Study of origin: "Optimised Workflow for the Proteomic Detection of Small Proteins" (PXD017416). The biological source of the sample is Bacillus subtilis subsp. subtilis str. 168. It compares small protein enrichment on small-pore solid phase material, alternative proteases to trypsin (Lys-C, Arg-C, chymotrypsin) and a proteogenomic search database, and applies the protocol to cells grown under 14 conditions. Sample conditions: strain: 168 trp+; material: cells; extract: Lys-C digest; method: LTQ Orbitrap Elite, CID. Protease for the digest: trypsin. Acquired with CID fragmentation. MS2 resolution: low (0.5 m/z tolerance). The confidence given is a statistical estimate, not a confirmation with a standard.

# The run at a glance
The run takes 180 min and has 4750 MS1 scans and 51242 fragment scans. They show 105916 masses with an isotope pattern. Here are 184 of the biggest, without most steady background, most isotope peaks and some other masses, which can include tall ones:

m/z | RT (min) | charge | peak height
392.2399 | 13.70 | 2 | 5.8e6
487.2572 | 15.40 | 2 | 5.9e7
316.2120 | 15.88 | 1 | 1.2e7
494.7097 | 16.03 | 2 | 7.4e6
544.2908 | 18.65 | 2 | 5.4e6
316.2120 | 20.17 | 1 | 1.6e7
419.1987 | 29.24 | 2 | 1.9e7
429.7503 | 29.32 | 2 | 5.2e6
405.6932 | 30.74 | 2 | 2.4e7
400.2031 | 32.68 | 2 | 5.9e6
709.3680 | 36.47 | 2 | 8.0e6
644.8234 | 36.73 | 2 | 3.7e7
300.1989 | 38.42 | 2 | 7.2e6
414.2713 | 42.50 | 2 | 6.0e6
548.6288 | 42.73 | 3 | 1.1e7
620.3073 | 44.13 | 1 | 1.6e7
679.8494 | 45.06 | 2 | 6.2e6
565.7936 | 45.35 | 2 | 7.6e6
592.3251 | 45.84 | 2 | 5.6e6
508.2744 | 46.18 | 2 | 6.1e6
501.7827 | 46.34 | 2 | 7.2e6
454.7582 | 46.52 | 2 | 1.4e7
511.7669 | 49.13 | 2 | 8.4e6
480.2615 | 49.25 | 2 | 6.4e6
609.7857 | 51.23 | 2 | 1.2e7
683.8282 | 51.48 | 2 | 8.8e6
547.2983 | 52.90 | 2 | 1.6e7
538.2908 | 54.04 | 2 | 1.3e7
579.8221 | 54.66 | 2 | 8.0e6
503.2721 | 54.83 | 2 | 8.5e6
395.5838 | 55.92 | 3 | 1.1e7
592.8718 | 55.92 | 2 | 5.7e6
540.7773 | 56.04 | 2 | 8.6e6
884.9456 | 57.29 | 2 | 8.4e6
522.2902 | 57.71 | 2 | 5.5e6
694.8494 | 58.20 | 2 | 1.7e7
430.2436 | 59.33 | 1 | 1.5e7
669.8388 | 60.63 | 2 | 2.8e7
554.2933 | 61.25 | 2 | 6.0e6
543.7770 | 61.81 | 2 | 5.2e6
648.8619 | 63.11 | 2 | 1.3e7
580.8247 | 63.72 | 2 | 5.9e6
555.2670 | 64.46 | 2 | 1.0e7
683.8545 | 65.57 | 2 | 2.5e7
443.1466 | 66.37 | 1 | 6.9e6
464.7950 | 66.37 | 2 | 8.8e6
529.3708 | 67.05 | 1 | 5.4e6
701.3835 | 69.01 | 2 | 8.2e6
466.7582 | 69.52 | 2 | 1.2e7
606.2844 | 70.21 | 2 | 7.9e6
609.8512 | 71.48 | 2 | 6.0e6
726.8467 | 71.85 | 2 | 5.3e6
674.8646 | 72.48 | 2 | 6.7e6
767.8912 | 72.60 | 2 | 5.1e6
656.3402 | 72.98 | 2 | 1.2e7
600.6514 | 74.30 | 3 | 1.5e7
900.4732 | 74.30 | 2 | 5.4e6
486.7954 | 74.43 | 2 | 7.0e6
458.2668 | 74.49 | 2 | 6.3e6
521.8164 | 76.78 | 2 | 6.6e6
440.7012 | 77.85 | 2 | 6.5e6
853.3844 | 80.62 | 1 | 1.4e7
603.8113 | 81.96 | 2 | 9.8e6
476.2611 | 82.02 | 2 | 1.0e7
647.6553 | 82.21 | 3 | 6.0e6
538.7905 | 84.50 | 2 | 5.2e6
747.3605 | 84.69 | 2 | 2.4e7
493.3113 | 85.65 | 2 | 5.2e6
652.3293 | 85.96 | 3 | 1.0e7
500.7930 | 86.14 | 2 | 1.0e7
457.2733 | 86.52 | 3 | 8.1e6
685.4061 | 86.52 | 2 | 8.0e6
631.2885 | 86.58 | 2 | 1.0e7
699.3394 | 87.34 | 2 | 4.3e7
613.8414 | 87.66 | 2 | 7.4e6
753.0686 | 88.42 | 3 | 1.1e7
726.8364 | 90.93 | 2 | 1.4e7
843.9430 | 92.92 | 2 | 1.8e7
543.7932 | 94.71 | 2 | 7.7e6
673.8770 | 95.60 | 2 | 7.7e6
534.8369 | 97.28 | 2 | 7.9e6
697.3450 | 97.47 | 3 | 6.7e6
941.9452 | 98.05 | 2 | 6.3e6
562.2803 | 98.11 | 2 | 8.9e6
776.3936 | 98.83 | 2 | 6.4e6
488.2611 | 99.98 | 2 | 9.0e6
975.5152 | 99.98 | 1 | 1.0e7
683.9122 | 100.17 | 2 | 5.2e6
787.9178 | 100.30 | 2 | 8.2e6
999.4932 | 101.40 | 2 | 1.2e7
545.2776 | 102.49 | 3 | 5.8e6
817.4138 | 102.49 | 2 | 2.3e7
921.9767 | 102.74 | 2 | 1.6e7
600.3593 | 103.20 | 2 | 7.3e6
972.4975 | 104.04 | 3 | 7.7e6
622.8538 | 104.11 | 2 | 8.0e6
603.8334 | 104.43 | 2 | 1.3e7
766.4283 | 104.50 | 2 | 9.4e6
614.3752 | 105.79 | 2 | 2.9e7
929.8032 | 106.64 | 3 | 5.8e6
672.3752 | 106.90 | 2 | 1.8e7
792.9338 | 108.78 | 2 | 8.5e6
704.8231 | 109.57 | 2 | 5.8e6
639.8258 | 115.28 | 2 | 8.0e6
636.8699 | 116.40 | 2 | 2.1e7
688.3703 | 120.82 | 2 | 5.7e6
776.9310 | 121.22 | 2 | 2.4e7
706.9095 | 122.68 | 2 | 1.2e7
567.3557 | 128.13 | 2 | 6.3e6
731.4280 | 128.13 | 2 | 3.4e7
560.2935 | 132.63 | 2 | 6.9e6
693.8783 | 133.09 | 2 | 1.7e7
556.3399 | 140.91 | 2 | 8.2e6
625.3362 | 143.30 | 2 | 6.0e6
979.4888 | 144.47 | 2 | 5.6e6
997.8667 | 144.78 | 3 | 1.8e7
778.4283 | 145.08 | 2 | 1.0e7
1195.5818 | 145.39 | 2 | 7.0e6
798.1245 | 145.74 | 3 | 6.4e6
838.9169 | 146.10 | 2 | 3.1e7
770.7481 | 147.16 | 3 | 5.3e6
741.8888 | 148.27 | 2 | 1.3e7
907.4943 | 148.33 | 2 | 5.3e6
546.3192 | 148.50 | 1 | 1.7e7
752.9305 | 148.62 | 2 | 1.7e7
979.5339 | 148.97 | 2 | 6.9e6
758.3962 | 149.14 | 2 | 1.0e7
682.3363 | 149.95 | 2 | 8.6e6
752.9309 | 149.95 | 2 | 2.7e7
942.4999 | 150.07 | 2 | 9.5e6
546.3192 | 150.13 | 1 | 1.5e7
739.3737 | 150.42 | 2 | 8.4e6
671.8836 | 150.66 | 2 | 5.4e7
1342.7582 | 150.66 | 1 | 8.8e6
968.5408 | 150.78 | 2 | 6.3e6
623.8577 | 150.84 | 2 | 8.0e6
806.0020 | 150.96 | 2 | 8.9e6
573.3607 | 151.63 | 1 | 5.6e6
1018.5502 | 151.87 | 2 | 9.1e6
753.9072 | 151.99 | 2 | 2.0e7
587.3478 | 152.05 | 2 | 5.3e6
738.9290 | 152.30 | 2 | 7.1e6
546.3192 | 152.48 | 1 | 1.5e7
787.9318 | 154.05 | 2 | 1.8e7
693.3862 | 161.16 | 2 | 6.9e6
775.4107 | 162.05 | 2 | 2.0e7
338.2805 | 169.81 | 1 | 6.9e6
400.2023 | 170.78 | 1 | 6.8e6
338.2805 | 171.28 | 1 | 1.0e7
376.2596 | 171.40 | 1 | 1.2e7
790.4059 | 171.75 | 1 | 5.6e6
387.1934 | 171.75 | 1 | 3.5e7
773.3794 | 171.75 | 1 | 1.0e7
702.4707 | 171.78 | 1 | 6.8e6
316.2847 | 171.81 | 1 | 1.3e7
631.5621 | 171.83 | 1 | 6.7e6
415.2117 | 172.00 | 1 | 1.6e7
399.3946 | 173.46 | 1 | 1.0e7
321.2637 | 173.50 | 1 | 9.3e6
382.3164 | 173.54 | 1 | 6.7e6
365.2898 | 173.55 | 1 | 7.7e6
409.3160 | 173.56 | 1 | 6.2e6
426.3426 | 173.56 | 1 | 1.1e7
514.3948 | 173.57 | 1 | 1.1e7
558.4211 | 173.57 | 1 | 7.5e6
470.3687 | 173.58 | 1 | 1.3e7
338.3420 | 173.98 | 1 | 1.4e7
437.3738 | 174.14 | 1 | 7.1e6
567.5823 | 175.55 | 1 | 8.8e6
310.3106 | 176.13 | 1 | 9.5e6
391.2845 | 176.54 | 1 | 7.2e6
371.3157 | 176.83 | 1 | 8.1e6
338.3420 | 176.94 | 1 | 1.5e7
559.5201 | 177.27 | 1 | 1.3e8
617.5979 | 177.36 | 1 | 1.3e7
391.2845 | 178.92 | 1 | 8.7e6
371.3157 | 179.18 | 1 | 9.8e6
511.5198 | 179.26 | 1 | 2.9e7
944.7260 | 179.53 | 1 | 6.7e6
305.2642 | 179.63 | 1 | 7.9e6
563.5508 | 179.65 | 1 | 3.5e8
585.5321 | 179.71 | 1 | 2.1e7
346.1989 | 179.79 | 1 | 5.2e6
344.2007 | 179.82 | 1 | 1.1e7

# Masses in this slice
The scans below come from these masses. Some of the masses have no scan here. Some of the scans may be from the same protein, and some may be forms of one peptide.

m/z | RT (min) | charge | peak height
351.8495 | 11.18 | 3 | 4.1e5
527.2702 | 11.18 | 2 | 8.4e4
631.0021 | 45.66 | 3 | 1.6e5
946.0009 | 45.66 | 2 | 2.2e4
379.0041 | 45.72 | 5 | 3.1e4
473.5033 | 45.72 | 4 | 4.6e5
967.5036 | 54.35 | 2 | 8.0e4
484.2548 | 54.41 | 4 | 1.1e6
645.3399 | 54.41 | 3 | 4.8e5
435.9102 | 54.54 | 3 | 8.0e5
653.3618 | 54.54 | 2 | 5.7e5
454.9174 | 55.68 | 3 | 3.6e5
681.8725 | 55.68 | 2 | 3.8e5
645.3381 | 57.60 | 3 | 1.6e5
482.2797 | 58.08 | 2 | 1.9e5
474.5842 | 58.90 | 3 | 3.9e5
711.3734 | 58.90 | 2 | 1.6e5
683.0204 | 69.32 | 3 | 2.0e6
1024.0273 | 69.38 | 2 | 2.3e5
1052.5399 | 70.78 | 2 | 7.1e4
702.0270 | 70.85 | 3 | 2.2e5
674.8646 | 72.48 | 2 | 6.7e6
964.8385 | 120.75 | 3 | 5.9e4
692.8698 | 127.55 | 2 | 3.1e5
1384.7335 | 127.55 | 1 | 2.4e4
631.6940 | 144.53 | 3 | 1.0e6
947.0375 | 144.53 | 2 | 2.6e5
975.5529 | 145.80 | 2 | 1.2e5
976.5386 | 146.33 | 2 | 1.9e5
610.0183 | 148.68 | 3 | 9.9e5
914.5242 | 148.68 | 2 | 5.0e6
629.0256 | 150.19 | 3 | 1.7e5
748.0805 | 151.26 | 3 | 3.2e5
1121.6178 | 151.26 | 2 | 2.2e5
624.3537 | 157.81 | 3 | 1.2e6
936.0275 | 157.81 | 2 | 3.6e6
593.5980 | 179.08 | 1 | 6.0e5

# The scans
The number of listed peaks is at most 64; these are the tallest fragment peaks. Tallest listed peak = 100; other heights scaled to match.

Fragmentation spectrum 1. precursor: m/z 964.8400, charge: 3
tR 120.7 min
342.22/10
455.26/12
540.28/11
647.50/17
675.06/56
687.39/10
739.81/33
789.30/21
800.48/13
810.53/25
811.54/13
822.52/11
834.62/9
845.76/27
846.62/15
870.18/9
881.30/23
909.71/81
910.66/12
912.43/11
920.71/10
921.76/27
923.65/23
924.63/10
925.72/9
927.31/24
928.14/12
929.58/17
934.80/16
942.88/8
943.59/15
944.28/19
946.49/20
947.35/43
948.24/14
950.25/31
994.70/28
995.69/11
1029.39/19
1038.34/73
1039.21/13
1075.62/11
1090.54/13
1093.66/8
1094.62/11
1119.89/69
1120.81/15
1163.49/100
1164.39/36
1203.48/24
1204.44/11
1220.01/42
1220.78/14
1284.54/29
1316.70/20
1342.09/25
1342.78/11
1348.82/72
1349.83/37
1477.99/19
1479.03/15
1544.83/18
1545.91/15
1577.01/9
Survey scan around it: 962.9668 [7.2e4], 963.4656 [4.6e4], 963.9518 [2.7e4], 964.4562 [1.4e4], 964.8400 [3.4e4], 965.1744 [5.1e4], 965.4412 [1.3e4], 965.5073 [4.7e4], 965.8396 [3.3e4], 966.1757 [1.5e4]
Peak identities:
y6 647.50
y7 +Y 810.53
y8 +L 923.65
y9 +A 994.70
y10 +V 1093.66
y13 +PSA 1348.82
y13++ 675.06
y14 +E 1477.99
y14++ 739.81
y15 +V 1577.01
y15++ 789.30
y16++ +L 845.76
y17++ +A 881.30
y18++ +G 909.71
y20++ +EQ 1038.34
y21++ +Y 1119.89
y22++ +S 1163.49
y23++ +L 1220.01
y24++ +E 1284.54
y25++ +D 1342.09
y26+++ +P 927.31
b4 455.26
b8 947.35
b9 +Q 1075.62
b11 +GA 1203.48
b12 +L 1316.70
b14 +VE 1544.83
b18++ 950.25
b7-H2O 800.48
b8-H2O 929.58
y7 isotope 811.54
y8 isotope 924.63
b8 isotope 948.24
y9 isotope 995.69
b11 isotope 1204.44
y13 isotope 1349.83
y14 isotope 1479.03
b14 isotope 1545.91
Proposed peptides:
  LPDELSYEQGALVEPSAVALYAVRSSK, probability 99%

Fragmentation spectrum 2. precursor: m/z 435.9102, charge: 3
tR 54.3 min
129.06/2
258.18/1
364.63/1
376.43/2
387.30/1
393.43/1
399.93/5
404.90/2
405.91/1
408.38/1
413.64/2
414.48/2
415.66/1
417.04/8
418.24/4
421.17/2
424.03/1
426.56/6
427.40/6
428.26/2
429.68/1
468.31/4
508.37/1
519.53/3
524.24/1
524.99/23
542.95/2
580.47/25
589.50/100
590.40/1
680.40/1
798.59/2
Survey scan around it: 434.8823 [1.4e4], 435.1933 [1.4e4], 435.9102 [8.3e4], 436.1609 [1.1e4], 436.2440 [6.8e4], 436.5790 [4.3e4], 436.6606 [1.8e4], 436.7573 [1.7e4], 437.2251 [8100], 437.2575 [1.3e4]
Peak identities:
y7 798.59
y7++ 399.93
y8++ +H 468.31
y9++ +I 524.99
y10++ +E 589.50
y11+++ +A 417.04
b11++ or y10-H2O++ 580.47
Proposed peptides:
  GAEIHPNDIVIK, probability 99%

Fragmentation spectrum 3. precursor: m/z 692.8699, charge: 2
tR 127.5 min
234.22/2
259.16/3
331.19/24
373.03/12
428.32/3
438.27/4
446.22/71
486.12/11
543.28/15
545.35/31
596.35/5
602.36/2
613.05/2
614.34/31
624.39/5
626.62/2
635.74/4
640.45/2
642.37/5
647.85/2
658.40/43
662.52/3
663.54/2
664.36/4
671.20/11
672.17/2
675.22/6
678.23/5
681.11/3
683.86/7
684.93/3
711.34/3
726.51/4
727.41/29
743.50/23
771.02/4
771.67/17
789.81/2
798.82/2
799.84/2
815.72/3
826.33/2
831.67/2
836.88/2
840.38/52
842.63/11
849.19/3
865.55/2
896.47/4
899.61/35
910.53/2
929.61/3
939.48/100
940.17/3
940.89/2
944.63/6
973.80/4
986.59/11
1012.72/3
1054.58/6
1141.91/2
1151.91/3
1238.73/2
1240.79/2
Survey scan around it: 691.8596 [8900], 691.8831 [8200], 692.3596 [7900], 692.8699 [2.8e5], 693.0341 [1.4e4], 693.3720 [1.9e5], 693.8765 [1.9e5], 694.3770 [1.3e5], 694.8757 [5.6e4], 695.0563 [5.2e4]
Peak identities:
y2 +SK 234.22
y3 +P 331.19
y4 +D 446.22
y5 +V 545.35
y6 +I 658.40
y7 +I 771.67
y8 +A 842.63
y9 +G 899.61
y10 +L 1012.72
b3 +(carb)-AEE 373.03
b4 +L 486.12
b5 +G 543.28
b6 +A 614.34
b7 +I 727.41
b8 +I 840.38
b9 +V 939.48
b10 +D 1054.58
b12 +PS 1238.73
y4-H2O 428.32
y6-H2O 640.45
b6-H2O 596.35
precursor-H2O++ 683.86
Proposed peptides:
  (carb)-AEELGAIIVDPSK, probability 90%

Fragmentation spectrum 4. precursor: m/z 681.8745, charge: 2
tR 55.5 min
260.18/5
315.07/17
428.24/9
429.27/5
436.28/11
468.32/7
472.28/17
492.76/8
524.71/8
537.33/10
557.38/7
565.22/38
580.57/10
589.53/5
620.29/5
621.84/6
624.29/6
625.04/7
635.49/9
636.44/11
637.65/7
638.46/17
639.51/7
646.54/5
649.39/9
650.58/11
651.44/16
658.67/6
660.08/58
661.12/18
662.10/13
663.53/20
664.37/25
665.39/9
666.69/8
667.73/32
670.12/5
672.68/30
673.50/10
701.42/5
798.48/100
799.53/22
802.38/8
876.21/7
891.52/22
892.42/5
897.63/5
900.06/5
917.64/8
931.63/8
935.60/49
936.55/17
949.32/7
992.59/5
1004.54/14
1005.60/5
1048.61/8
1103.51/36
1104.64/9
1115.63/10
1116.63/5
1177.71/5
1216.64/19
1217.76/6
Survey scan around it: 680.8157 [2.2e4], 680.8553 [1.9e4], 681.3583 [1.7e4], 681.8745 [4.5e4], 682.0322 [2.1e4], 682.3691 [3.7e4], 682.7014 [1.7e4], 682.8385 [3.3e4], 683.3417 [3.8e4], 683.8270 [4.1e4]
Against scan 2, this peptide measures about 57.03 Da heavier. Recurring here: that scan's y7, y8++, y9++ and y10++.
Peak identities:
y2 +IK 260.18
y4 +IV 472.28
y6 +ND 701.42
y7 +P 798.48
y8 +H 935.60
y8++ 468.32
y9 +I 1048.61
y9++ 524.71
y10 +E 1177.71
y10++ 589.53
y11++ +A 625.04
b3 +(cam)-GAE 315.07
b4 +I 428.24
b5 +H 565.22
b8 +PND 891.52
b9 +I 1004.54
b10 +V 1103.51
b11 +I 1216.64
y8-H2O 917.64
a5 537.33
precursor-H2O++ 672.68
y7 isotope 799.53
b8 isotope 892.42
y8 isotope 936.55
b9 isotope 1005.60
b10 isotope 1104.64
b11 isotope 1217.76
Proposed peptides:
  (cam)-GAEIHPNDIVIK, probability 90%

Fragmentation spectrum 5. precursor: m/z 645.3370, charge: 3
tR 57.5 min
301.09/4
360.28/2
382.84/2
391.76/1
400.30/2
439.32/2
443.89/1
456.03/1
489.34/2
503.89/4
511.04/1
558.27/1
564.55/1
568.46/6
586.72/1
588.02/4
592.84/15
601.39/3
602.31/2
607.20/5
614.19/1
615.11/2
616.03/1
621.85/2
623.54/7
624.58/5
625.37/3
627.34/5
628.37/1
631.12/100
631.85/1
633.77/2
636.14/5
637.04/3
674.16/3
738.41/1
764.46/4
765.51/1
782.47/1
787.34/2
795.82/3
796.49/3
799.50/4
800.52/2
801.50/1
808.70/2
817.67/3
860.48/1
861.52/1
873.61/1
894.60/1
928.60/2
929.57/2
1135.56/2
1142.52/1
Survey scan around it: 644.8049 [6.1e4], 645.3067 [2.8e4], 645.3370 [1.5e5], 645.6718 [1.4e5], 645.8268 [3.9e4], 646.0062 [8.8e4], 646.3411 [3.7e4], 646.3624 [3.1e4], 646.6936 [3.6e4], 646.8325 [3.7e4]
Peak identities:
y3 +PGK 301.09
y7 799.50
y8 +E 928.60
b5 627.34
b6 +H 764.46
b6++ 382.84
b7++ +I 439.32
b8++ +E 503.89
b9++ +E 568.46
b13++ 817.67
b5 isotope 628.37
b6 isotope 765.51
y7 isotope 800.52
y8 isotope 929.57
Proposed peptides:
  DIRIEHIEEPK(carb)TEPGK, probability 40%

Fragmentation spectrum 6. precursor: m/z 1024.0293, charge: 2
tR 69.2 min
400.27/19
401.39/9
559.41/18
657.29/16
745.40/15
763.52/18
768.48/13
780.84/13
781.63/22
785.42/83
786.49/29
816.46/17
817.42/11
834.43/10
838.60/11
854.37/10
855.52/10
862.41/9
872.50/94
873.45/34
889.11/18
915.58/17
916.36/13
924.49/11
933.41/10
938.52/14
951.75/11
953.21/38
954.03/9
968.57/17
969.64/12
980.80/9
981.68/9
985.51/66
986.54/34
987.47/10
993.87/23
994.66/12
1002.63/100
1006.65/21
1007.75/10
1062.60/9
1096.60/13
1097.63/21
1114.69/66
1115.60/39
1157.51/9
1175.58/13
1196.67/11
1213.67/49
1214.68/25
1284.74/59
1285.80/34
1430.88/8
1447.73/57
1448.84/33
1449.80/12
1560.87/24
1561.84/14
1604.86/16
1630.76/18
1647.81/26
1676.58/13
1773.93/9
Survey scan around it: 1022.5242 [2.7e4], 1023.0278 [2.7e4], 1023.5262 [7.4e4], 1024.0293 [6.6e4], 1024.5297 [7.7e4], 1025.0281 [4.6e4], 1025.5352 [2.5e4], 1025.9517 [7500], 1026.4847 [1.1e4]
Peak identities:
y4 559.41
y6 +PE 785.42
y7 +S 872.50
y8 +L 985.51
y9 +E 1114.69
y10 +V 1213.67
y11 +A 1284.74
y12 +Y 1447.73
y13 +I 1560.87
y14++ +D 838.60
y15++ +T 889.11
y16++ +A 924.49
y17++ +G 953.21
b8 763.52
b9 +A 834.43
b10 +V 933.41
b11 +E 1062.60
b12 +L 1175.58
y6-NH3 768.48
y8-NH3 968.57
y9-H2O 1096.60
y9-NH3 1097.63
y10-NH3 1196.67
b8-H2O 745.40
b9-H2O 816.46
b10-H2O or y16-H2O++ 915.58
y6 isotope 786.49
b9-H2O isotope 817.42
y7 isotope 873.45
y8-NH3 isotope 969.64
y8 isotope 986.54
y9 isotope 1115.60
y10 isotope 1214.68
y11 isotope 1285.80
y12 isotope 1448.84
y13 isotope 1561.84
Proposed peptides:
  AAGATDIYAVELSPERQQK, probability 99%

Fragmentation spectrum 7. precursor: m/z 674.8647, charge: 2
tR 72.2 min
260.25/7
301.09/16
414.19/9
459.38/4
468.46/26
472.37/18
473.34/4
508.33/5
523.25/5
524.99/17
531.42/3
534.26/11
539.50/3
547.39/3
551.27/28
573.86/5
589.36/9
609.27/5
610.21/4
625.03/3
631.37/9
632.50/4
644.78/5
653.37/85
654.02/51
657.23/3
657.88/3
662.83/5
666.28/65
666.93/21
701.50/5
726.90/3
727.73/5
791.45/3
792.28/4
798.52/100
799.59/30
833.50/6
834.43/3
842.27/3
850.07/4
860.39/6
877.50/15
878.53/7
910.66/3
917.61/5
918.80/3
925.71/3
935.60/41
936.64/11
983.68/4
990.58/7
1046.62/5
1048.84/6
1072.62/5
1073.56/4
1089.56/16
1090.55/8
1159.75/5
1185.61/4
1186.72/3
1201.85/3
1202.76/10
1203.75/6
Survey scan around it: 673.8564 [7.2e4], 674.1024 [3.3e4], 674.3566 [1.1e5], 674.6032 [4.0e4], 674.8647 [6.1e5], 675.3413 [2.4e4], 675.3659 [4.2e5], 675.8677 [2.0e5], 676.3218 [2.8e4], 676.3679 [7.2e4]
Compared with scan 4, the neutral mass is about 14.02 Da lighter. Shared peaks include that scan's y4, y6, y7, y8, y8++, y9++, y10++ and y11++. Shifted by that mass: scan 4's b3 to 301.09, b4 to 414.19, b5 to 551.27, b8 to 877.50, b9 to 990.58.
Peak identities:
y2 +IK 260.25
y4 +IV 472.37
y6 +ND 701.50
y7 +P 798.52
y8 +H 935.60
y8++ 468.46
y9++ +I 524.99
y10++ +E 589.36
y11++ +A 625.03
b3 +(carb)-GAE 301.09
b4 +I 414.19
b5 +H 551.27
b8 +PND 877.50
b9 +I 990.58
b10 +V 1089.56
b11 +I 1202.76
y8-H2O 917.61
y10-H2O 1159.75
b5-NH3 534.26
b6-NH3 631.37
b8-NH3 860.39
b10-NH3 1072.62
b11-NH3 1185.61
a5 523.25
precursor-H2O++ 666.28
y4 isotope 473.34
b6-NH3 isotope 632.50
y7 isotope 799.59
b8 isotope 878.53
y8-H2O isotope 918.80
y8 isotope 936.64
b10-NH3 isotope 1073.56
b10 isotope 1090.55
b11-NH3 isotope 1186.72
b11 isotope 1203.75
Proposed peptides:
  (carb)-GAEIHPNDIVIK, probability 85%

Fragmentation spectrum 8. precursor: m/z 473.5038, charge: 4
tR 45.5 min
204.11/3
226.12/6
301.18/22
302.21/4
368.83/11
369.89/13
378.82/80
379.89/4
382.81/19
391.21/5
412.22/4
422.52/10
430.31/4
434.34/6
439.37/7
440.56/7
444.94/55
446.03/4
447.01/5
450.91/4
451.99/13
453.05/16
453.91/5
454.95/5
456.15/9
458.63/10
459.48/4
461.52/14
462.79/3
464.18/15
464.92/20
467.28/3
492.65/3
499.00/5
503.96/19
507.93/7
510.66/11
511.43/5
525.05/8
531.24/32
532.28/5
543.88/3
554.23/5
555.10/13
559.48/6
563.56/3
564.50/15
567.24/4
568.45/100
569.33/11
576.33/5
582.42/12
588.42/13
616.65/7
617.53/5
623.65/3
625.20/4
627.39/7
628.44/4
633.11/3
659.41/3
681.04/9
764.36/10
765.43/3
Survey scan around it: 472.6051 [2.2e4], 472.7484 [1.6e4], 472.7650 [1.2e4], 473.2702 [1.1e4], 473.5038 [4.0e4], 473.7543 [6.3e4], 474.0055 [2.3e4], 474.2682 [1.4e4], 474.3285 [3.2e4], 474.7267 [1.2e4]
Peak identities:
y2 +GK 204.11
y3 +P 301.18
y5 +TE 531.24
y6 +K 659.41
y7++ +P 378.82
y9++ +EE 507.93
y10++ +I 564.50
y11+++ +H 422.52
b5 627.39
b6 +H 764.36
b6++ 382.81
b8++ +IE 503.96
b9++ +E 568.45
b11++ +PK 681.04
b15+++ 582.42
y5 isotope 532.28
b5 isotope 628.44
b6 isotope 765.43
Proposed peptides:
  DIRIEHIEEPKTEPGK, probability 99%

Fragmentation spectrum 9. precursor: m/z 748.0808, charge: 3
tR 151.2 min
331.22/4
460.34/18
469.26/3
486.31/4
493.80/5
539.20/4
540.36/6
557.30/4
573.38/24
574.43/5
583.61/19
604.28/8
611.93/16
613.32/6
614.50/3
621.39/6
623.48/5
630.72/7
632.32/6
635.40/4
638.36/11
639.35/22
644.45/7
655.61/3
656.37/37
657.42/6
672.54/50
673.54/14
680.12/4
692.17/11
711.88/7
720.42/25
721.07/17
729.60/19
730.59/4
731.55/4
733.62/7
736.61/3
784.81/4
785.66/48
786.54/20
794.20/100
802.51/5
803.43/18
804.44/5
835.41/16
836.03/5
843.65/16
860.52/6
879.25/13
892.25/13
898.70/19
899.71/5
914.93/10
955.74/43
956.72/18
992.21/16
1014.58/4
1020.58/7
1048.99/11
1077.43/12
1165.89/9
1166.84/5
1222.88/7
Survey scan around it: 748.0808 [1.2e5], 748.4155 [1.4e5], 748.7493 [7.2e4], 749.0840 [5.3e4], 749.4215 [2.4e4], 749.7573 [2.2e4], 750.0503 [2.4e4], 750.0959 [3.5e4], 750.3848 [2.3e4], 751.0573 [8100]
Peak identities:
y3 +ALK 331.22
y4 +E 460.34
y5 +I 573.38
y6 +V 672.54
y7 +L 785.66
y8 +L 898.70
y9 +G 955.74
y11 +PI 1165.89
y11++ 583.61
y12 +G 1222.88
y12++ 611.93
y13++ +C(cam) 692.17
y15++ +FG 794.20
y16++ +V 843.65
y17++ +A 879.25
y18++ +A 914.93
b5 486.31
b6 +A 557.30
b7 +V 656.37
b8 +F 803.43
b9 +G 860.52
b10 +C(cam) 1020.58
b13++ +GPI 644.45
b15++ +GL 729.60
b17++ +LV 835.41
b18++ +I 892.25
b20++ +EA 992.21
b5-NH3 469.26
b6-NH3 540.36
b7-H2O 638.36
b7-NH3 639.35
b13-H2O++ 635.40
y14++ or b15-H2O++ 720.42
b11 or y21-H2O++ 1077.43
b7 isotope 657.42
y6 isotope 673.54
y7 isotope 786.54
b8 isotope 804.44
y8 isotope 899.71
y11 isotope 1166.84
Proposed peptides:
  AGDK(carb)AAVFGC(cam)GPIGLLVIEALK, probability 85%
  (carb)-AGDKAAVFGC(cam)GPIGLLVIEALK, probability 5%
Too few site-determining ions to place the modification firmly.

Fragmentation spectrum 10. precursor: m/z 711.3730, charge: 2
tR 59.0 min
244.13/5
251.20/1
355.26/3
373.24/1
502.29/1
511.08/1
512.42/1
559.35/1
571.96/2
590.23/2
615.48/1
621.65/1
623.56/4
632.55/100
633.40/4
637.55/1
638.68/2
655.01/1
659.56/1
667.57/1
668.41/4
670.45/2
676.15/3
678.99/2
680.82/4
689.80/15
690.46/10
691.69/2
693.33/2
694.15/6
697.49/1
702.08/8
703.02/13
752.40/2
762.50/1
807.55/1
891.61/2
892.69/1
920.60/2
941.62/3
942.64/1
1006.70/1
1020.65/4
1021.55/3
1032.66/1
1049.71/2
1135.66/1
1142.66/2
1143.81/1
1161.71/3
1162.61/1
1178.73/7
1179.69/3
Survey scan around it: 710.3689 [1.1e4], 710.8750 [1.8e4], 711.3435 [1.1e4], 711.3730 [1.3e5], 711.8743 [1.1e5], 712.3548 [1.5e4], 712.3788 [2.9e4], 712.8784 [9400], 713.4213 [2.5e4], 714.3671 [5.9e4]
Peak identities:
y10++ 632.55
b7 920.60
b9 +EE 1178.73
y3-H2O 355.26
y10-H2O++ 623.56
b9-NH3 1161.71
b9-NH3 isotope 1162.61
b9 isotope 1179.69
Proposed peptides:
  (carb)-DIRIEHIEEPK, probability 75%

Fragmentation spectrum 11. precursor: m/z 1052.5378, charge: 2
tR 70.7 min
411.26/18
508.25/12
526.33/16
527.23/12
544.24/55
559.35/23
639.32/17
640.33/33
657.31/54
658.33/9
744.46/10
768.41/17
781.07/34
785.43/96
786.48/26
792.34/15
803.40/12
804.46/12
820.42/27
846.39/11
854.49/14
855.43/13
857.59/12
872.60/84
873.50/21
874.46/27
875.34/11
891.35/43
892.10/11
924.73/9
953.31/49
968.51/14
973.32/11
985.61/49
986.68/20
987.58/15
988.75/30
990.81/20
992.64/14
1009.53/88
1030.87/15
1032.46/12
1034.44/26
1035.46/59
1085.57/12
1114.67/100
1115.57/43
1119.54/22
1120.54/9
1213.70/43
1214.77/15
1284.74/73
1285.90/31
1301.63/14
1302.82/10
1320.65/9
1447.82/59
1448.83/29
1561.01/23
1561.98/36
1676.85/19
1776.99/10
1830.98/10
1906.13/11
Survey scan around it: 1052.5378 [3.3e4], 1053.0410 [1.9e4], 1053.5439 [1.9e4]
Peak identities: nothing assigned
Proposed peptides: no reliable match

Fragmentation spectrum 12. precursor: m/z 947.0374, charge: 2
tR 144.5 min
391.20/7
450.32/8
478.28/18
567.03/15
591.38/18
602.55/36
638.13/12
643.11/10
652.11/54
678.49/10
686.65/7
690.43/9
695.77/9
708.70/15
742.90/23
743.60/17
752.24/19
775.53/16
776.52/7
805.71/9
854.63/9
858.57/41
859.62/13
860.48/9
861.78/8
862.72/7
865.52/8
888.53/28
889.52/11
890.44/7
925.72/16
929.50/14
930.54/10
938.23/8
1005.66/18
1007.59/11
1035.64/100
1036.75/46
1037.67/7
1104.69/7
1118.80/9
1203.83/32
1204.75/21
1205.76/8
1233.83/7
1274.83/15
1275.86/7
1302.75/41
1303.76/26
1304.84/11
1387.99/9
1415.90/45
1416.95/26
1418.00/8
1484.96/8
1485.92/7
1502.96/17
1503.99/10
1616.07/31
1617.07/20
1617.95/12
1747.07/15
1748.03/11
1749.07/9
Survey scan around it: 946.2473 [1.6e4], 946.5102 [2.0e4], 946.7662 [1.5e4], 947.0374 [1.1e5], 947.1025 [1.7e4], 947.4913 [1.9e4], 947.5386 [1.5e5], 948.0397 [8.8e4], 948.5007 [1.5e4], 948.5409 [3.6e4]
Peak identities:
y3 +LMK 391.20
y4 +S 478.28
y5 +L 591.38
y6 +V 690.43
y8 +PA 858.57
y9 +F 1005.66
y10 +I 1118.80
y11 +D 1233.83
y14++ +GYR 805.71
b7 775.53
b8 +I 888.53
b9 +F 1035.64
b10++ +P 567.03
b11 +A 1203.83
b11++ 602.55
b12 +V 1302.75
b12++ 652.11
b13 +L 1415.90
b13++ 708.70
b14 +S 1502.96
b14++ 752.24
b15 +L 1616.07
b16 +M 1747.07
y12-H2O++ 686.65
b14-H2O 1484.96
a10 1104.69
a12 1274.83
precursor-H2O++ 938.23
b7 isotope 776.52
y8 isotope 859.62
b8 isotope 889.52
b9 isotope 1036.75
b11 isotope 1204.75
b12 isotope 1303.76
b13 isotope 1416.95
b14 isotope 1503.99
b15 isotope 1617.07
b16 isotope 1748.03
Proposed peptides:
  GIIGYRDIFPAVLSLMK, probability 99%

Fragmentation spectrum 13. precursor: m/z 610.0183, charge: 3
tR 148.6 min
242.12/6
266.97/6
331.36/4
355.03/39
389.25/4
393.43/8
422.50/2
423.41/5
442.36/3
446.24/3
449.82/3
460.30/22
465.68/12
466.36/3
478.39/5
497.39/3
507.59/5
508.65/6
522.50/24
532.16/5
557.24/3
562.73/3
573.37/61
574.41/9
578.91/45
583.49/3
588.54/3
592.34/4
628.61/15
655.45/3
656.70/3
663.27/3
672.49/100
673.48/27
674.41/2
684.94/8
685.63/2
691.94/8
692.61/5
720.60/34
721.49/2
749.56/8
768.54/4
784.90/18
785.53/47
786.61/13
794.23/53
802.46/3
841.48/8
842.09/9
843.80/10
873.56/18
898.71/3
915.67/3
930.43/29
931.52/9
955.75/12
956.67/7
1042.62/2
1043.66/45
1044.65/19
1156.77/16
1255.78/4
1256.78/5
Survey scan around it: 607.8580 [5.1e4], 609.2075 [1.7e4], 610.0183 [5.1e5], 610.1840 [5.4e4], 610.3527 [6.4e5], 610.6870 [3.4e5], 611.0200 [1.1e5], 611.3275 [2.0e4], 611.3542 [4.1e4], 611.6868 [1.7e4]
Relative to scan 9, the neutral mass is about 414.19 Da lighter. Shared peaks include that scan's y6, y7, y8, y9, y11++, y13++, y15++ and y16++. Moved by the same mass, divided by the ion's charge: that scan's b7 to 242.12 (b3 here), b8 to 389.25 (b4 here), b9 to 446.24 (b5 here), b15++ to 522.50 (b11++ here), b17++ to 628.61 (b13++ here).
Peak identities:
y3 +ALK 331.36
y4 +E 460.30
y5 +I 573.37
y6 +V 672.49
y7 +L 785.53
y7++ 393.43
y8 +L 898.71
y8++ 449.82
y9 +G 955.75
y9++ 478.39
y11++ +PI 583.49
y13++ +C(cam)G 691.94
y14++ +G 720.60
y15++ +F 794.23
y16++ +V 843.80
b3 +AAV 242.12
b4 +F 389.25
b5 +G 446.24
b7 +C(cam)G 663.27
b9 +PI 873.56
b10 +G 930.43
b10++ 465.68
b11 +L 1043.66
b11++ 522.50
b12 +L 1156.77
b12++ 578.91
b13 +V 1255.78
b13++ 628.61
b14++ +I 684.94
b15++ +E 749.56
b17++ +AL 841.48
y4-H2O 442.36
y6-NH3 655.45
y7-NH3 768.54
b16++ or y15-H2O++ 784.90
y5 isotope 574.41
y6 isotope 673.48
y7 isotope 786.61
b10 isotope 931.52
y9 isotope 956.67
b11 isotope 1044.65
Proposed peptides:
  AAVFGC(cam)GPIGLLVIEALK, probability 99%

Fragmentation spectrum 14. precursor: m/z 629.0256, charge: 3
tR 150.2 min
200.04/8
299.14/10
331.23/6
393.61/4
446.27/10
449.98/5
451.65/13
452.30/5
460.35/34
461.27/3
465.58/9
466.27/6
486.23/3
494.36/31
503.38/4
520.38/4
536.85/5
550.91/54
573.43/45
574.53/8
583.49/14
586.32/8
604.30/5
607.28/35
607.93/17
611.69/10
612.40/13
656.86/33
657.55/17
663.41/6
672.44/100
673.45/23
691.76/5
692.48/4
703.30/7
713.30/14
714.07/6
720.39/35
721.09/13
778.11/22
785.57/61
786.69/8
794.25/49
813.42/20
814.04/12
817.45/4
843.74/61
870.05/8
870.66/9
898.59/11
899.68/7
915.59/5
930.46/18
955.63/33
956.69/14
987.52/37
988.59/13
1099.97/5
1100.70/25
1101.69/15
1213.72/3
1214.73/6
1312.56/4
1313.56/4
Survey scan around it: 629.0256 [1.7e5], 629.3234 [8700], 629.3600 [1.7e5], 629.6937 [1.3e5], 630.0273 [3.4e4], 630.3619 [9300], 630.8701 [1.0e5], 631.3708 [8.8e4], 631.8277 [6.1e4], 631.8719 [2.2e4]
Relative to scan 13, the neutral mass is about 57.02 Da heavier. Shared peaks include that scan's y6, y7, y8, y8++, y9, y11++, y15++ and y16++. Shifted by that mass: scan 13's b3 to 299.14, b4 to 446.27, b5 to 503.38, b7 to 720.39, b9 to 930.46.
Peak identities:
y3 +ALK 331.23
y4 +E 460.35
y5 +I 573.43
y6 +V 672.44
y7 +L 785.57
y8 +L 898.59
y8++ 449.98
y9 +G 955.63
y11++ +PI 583.49
y15++ 794.25
y16++ +V 843.74
b2 +(cam)-AA 200.04
b3 +V 299.14
b4 +F 446.27
b5 +G 503.38
b6 +C(cam) 663.41
b7 +G 720.39
b8 +P 817.45
b9 +I 930.46
b10 +G 987.52
b10++ 494.36
b11 +L 1100.70
b11++ 550.91
b12 +L 1213.72
b12++ 607.28
b13++ +V 656.86
b14++ +I 713.30
b15++ +E 778.11
b16++ +A 813.42
y4 isotope 461.27
y5 isotope 574.53
y6 isotope 673.45
y7 isotope 786.69
y8 isotope 899.68
y9 isotope 956.69
b10 isotope 988.59
b11 isotope 1101.69
Proposed peptides:
  (cam)-AAVFGC(cam)GPIGLLVIEALK, probability 65%

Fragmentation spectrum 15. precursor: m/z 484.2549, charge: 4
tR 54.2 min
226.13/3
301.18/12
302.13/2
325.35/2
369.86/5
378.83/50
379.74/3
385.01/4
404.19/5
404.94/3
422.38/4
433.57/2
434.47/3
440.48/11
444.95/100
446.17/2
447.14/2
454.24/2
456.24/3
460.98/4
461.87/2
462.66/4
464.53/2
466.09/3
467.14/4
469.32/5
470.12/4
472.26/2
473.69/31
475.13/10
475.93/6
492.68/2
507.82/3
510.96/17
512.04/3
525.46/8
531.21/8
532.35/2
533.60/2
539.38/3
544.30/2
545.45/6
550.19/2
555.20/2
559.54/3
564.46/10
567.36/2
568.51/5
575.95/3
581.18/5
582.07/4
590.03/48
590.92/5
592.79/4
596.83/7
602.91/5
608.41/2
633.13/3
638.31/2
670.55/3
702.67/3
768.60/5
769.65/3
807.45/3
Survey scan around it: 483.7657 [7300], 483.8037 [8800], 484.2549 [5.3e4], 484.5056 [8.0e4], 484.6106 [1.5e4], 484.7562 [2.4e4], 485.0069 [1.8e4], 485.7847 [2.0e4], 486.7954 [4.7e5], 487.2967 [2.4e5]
Against scan 8, the neutral mass is about 43.00 Da heavier. Shared peaks include that scan's y3, y5, y7++ and y10++. Moved by the same mass, divided by the ion's charge: that scan's b6 to 807.45, b9++ to 590.03.
Peak identities:
y3 +PGK 301.18
y5 +TE 531.21
y7++ +PK 378.83
y10++ +IEE 564.46
b6 807.45
b9++ +IEE 590.03
y5 isotope 532.35
Proposed peptides:
  (carb)-DIRIEHIEEPKTEPGK, probability 65%

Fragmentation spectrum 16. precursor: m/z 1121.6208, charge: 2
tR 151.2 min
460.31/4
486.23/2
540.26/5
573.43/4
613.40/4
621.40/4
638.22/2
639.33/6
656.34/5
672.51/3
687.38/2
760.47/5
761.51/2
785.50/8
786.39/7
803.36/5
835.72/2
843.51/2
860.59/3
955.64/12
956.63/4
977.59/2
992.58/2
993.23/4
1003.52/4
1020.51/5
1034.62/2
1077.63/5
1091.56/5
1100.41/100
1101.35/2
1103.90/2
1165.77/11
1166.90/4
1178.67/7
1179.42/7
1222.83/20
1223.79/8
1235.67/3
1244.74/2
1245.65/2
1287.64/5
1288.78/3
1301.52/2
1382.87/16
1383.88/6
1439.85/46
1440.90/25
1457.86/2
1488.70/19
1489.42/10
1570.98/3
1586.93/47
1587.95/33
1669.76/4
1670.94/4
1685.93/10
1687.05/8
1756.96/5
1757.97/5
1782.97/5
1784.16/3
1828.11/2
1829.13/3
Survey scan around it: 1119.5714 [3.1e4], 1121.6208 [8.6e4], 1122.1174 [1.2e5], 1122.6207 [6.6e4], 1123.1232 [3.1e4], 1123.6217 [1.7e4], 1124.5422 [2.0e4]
The same neutral mass as scan 9, at another charge and at about the same time. Recurring here: scan 9's b10, y4, y5, y6, y7, y9, y11 and y12.
Peak identities:
y4 460.31
y5 +I 573.43
y6 +V 672.51
y7 +L 785.50
y9 +GL 955.64
y11 +PI 1165.77
y12 +G 1222.83
y13 +C(cam) 1382.87
y14 +G 1439.85
y15 +F 1586.93
y16 +V 1685.93
y17 +A 1756.96
y18 +A 1828.11
b5 486.23
b7 +AV 656.34
b8 +F 803.36
b9 +G 860.59
b10 +C(cam) 1020.51
b13 +GPI 1287.64
b15 +GL 1457.86
b17 +LV 1669.76
b18 +I 1782.97
b6-NH3 540.26
b7-H2O 638.22
b7-NH3 639.33
b9-NH3 843.51
b10-NH3 1003.52
y9 isotope 956.63
y11 isotope 1166.90
y12 isotope 1223.79
b13 isotope 1288.78
y13 isotope 1383.88
y14 isotope 1440.90
y15 isotope 1587.95
b17 isotope 1670.94
y16 isotope 1687.05
y17 isotope 1757.97
b18 isotope 1784.16
Proposed peptides:
  AGDK(carb)AAVFGC(cam)GPIGLLVIEALK, probability 65%
  (carb)-AGDKAAVFGC(cam)GPIGLLVIEALK, probability 20%
Too few site-determining ions to place the modification firmly.

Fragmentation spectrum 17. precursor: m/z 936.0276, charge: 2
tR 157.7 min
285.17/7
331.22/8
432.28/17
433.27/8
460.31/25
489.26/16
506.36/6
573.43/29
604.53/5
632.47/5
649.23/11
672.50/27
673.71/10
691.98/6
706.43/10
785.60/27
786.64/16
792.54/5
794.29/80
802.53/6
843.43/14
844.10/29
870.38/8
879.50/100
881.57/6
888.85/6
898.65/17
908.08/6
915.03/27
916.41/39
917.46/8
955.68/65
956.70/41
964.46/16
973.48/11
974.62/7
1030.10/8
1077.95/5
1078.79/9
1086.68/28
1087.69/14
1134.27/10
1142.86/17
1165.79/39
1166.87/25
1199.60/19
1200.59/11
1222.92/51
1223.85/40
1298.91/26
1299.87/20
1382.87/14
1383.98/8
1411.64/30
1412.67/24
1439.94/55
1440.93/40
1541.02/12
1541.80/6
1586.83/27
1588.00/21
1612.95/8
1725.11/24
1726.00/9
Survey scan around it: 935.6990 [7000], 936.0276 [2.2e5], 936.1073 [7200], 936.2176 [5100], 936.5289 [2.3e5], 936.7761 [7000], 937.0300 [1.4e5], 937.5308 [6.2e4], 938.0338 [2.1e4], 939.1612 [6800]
Relative to scan 13, this peptide measures about 43.01 Da heavier. Shared peaks include scan 13's y5, y6, y7, y8, y9, y13++, y15++ and y16++. Moved by the same mass: scan 13's b3 to 285.17, b4 to 432.28, b5 to 489.26, b7 to 706.43, b9 to 916.41.
Peak identities:
y3 +ALK 331.22
y4 +E 460.31
y5 +I 573.43
y6 +V 672.50
y7 +L 785.60
y8 +L 898.65
y9 +G 955.68
y11 +PI 1165.79
y12 +G 1222.92
y13 +C(cam) 1382.87
y13++ 691.98
y14 +G 1439.94
y15 +F 1586.83
y15++ 794.29
y16++ +V 843.43
y17++ +A 879.50
b3 +(carb)-AAV 285.17
b4 +F 432.28
b5 +G 489.26
b6 +C(cam) 649.23
b7 +G 706.43
b9 +PI 916.41
b10 +G 973.48
b11 +L 1086.68
b12 +L 1199.60
b13 +V 1298.91
b14 +I 1411.64
b15 +E 1541.02
b17 +AL 1725.11
y8-NH3 881.57
y7 isotope 786.64
b9 isotope 917.46
y9 isotope 956.70
b10 isotope 974.62
b11 isotope 1087.69
y11 isotope 1166.87
b12 isotope 1200.59
y12 isotope 1223.85
b13 isotope 1299.87
y13 isotope 1383.98
b14 isotope 1412.67
y14 isotope 1440.93
y15 isotope 1588.00
b17 isotope 1726.00
Proposed peptides:
  (carb)-AAVFGC(cam)GPIGLLVIEALK, probability 85%

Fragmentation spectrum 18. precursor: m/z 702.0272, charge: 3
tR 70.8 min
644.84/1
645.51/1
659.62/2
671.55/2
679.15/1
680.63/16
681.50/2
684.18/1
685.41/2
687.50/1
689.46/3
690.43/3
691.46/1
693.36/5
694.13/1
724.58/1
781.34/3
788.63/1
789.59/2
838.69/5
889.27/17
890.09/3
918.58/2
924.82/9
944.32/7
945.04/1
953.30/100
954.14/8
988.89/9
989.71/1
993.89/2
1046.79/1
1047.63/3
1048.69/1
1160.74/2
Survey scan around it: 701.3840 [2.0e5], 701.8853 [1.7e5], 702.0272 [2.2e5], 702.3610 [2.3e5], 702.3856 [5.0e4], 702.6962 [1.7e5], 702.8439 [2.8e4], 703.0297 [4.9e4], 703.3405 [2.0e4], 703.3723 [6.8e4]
Peak identities:
y14++ 838.69
y15++ +T 889.27
y16++ +A 924.82
y17++ +G 953.30
y18++ +A 988.89
Proposed peptides:
  (cam)-AAGATDIYAVELSPERQQK, probability 35%

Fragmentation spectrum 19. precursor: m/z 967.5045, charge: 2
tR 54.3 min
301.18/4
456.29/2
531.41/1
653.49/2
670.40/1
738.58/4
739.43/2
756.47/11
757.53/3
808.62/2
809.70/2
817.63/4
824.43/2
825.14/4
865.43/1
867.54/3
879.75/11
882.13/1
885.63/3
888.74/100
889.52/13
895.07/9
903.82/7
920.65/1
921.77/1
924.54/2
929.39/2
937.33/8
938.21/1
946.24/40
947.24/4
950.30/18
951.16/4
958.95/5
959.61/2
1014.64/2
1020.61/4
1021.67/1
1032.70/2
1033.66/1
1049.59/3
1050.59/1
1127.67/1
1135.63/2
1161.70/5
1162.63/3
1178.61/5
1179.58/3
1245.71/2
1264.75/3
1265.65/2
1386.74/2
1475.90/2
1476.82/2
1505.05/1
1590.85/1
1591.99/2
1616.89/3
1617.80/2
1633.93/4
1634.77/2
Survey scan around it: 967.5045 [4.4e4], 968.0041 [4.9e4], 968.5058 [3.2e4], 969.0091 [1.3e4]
Peak identities:
y3 +PGK 301.18
y7 756.47
y8 +E 885.63
y11 +HIE 1264.75
y15++ 888.74
b5 670.40
b8 +HIE 1049.59
b9 +E 1178.61
b13 1633.93
b13++ 817.63
y7-H2O 738.58
y8-H2O 867.54
y15-H2O++ 879.75
b9-NH3 1161.70
b13-NH3 1616.89
a12 1476.82
y7 isotope 757.53
b8 isotope 1050.59
b9-NH3 isotope 1162.63
b9 isotope 1179.58
y11 isotope 1265.65
b13-NH3 isotope 1617.80
b13 isotope 1634.77
Proposed peptides:
  (carb)-DIRIEHIEEPKTEPGK, probability 85%

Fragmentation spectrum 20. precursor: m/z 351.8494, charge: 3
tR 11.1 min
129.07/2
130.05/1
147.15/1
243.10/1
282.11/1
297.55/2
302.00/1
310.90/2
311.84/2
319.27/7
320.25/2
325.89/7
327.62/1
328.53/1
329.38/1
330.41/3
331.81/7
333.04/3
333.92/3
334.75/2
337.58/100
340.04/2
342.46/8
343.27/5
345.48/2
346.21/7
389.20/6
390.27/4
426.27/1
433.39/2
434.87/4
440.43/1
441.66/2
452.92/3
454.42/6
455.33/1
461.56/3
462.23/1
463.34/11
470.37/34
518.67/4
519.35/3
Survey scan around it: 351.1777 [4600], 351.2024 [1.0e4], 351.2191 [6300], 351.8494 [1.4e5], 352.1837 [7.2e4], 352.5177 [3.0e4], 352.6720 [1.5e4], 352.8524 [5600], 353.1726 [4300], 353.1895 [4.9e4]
Peak identities:
y3 +NQK 389.20
y6++ +RWH 434.87
y7++ +A 470.37
b7++ 454.42
Proposed peptides:
  (carb)-AARWHNQK, probability 85%

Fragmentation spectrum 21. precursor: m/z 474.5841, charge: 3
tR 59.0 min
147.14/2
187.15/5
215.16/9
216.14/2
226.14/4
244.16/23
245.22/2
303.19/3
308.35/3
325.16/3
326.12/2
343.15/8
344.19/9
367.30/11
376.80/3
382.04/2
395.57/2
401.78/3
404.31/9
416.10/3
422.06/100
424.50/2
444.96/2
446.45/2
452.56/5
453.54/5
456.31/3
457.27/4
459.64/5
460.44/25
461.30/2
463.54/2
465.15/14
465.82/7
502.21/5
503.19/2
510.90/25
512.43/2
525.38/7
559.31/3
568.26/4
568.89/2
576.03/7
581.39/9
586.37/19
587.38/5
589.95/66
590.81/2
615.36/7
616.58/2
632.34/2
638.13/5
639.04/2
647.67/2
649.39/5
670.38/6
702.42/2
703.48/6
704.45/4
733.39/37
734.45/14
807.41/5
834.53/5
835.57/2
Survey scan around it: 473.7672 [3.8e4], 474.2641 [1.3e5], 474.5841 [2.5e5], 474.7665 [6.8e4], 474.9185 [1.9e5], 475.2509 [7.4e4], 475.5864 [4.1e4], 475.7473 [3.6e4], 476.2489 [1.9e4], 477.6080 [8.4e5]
Peak identities:
y1 +K 147.14
y2 +P 244.16
y3++ +E 187.15
y4 +E 502.21
y5 +I 615.36
y5++ 308.35
y6++ +H 376.80
y10+++ 422.06
b5 670.38
b6 +H 807.41
b6++ 404.31
b8++ +IE 525.38
b9++ +E 589.95
y2-H2O 226.14
y4 isotope 503.19
Proposed peptides:
  (carb)-DIRIEHIEEPK, probability 80%

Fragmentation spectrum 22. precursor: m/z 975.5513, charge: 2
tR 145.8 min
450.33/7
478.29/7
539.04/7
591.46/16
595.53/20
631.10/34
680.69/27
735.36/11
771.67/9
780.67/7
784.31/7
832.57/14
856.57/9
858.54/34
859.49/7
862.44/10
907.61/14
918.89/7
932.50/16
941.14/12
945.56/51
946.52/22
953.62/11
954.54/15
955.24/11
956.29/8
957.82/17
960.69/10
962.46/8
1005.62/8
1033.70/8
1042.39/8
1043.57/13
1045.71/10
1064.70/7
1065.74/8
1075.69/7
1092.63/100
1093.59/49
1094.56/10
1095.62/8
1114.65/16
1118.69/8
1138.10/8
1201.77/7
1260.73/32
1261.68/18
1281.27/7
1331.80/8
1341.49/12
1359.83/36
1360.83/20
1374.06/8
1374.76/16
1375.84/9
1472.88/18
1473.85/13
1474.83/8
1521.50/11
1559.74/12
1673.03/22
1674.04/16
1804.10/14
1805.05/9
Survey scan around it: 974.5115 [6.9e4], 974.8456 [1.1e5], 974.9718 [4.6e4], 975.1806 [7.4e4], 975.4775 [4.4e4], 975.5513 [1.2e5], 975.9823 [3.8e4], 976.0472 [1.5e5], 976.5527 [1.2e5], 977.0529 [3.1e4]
Relative to scan 12, this peptide measures about 57.03 Da heavier. Shared peaks include that scan's y4, y5, y8, y9 and y10. Moved by the same mass, divided by the ion's charge: that scan's b7 to 832.57, b8 to 945.56, b9 to 1092.63, b10++ to 595.53, b11 to 1260.73.
Peak identities:
y4 478.29
y5 +L 591.46
y8 +PAV 858.54
y9 +F 1005.62
y10 +I 1118.69
y16++ 918.89
b7 832.57
b8 +I 945.56
b9 +F 1092.63
b10++ +P 595.53
b11 +A 1260.73
b11++ 631.10
b12 +V 1359.83
b13 +L 1472.88
b14++ +S 780.67
b15 +L 1673.03
b16 +M 1804.10
b9-NH3 1075.69
a9 1064.70
a12 1331.80
y8 isotope 859.49
b8 isotope 946.52
b9 isotope 1093.59
b11 isotope 1261.68
b12 isotope 1360.83
b13 isotope 1473.85
b15 isotope 1674.04
b16 isotope 1805.05
Proposed peptides:
  (cam)-GIIGYRDIFPAVLSLMK, probability 80%

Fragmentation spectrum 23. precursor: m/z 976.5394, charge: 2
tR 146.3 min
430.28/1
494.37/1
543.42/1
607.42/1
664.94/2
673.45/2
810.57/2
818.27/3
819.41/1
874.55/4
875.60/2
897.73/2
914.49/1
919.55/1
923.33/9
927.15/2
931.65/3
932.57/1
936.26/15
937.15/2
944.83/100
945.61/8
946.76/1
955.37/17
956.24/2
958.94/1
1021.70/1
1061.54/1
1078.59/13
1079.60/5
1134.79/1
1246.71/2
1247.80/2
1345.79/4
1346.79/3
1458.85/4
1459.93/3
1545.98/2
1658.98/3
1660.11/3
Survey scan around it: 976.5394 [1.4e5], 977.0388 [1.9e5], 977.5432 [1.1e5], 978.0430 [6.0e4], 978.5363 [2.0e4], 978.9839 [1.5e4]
Peak identities:
y5 607.42
y8 +PAV 874.55
b8 931.65
b9 +F 1078.59
b11 +PA 1246.71
b12 +V 1345.79
b13 +L 1458.85
b15 +SL 1658.98
b8-NH3 914.49
b9-NH3 1061.54
y8 isotope 875.60
b8 isotope 932.57
b9 isotope 1079.60
b11 isotope 1247.80
b12 isotope 1346.79
b13 isotope 1459.93
b15 isotope 1660.11
Proposed peptides:
  (carb)-GIIGYRDIFPAVLSLM(ox)K, probability 75%

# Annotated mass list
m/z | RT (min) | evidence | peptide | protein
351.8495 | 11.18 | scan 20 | (carb)-AARWHNQK | bdhA
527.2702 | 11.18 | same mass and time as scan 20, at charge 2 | (carb)-AARWHNQK | bdhA
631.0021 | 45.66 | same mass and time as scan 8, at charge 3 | DIRIEHIEEPKTEPGK | bdhA
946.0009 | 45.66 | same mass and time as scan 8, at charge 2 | DIRIEHIEEPKTEPGK | bdhA
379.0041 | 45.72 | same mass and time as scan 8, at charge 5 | DIRIEHIEEPKTEPGK | bdhA
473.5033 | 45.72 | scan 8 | DIRIEHIEEPKTEPGK | bdhA
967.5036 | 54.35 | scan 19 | (carb)-DIRIEHIEEPKTEPGK | bdhA
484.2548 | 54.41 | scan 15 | (carb)-DIRIEHIEEPKTEPGK (uncertain) | bdhA, if the peptide is right
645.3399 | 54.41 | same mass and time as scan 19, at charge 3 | (carb)-DIRIEHIEEPKTEPGK | bdhA
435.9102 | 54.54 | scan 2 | GAEIHPNDIVIK | bdhA
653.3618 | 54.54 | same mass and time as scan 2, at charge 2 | GAEIHPNDIVIK | bdhA
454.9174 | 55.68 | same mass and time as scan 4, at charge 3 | (cam)-GAEIHPNDIVIK | bdhA
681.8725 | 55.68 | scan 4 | (cam)-GAEIHPNDIVIK | bdhA
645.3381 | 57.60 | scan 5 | DIRIEHIEEPK(carb)TEPGK (only a guess) | bdhA, if the peptide is right
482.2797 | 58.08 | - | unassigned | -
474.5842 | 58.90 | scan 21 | (carb)-DIRIEHIEEPK (uncertain) | bdhA, if the peptide is right
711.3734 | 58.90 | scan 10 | (carb)-DIRIEHIEEPK (uncertain) | bdhA, if the peptide is right
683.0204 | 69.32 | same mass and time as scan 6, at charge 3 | AAGATDIYAVELSPERQQK | bdhA
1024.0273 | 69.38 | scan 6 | AAGATDIYAVELSPERQQK | bdhA
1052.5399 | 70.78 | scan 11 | unassigned | -
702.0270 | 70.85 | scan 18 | (cam)-AAGATDIYAVELSPERQQK (only a guess) | bdhA, if the peptide is right
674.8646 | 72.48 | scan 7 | (carb)-GAEIHPNDIVIK | bdhA
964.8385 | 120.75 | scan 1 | LPDELSYEQGALVEPSAVALYAVRSSK | bdhA
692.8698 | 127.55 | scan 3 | (carb)-AEELGAIIVDPSK | bdhA
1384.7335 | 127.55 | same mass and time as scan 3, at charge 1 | (carb)-AEELGAIIVDPSK | bdhA
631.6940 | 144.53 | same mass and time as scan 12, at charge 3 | GIIGYRDIFPAVLSLMK | bdhA
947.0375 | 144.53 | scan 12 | GIIGYRDIFPAVLSLMK | bdhA
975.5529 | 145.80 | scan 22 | (cam)-GIIGYRDIFPAVLSLMK (uncertain) | bdhA, if the peptide is right
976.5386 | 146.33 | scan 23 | (carb)-GIIGYRDIFPAVLSLM(ox)K (uncertain) | bdhA, if the peptide is right
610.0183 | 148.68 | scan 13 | AAVFGC(cam)GPIGLLVIEALK | bdhA
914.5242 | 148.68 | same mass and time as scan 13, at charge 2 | AAVFGC(cam)GPIGLLVIEALK | bdhA
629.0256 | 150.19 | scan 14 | (cam)-AAVFGC(cam)GPIGLLVIEALK (uncertain) | bdhA, if the peptide is right
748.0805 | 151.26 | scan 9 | AGDK(carb)AAVFGC(cam)GPIGLLVIEALK (site uncertain) | bdhA
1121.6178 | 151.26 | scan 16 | AGDK(carb)AAVFGC(cam)GPIGLLVIEALK (site uncertain) | bdhA
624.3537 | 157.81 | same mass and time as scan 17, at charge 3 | (carb)-AAVFGC(cam)GPIGLLVIEALK | bdhA
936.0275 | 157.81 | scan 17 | (carb)-AAVFGC(cam)GPIGLLVIEALK | bdhA
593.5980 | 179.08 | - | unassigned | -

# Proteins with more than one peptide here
- Scans 1, 2, 3, 4, 6, 7, 8, 9, 12, 13, 16, 17, 19 and 20: 9 peptides of (R,R)-butanediol dehydrogenase (bdhA, O34788). These scans cover residues 3-26, 139-165, 168-221, 272-283 and 289-305 of its 346 residues. Scans 5, 10, 14, 15, 18, 21, 22 and 23 may belong here too.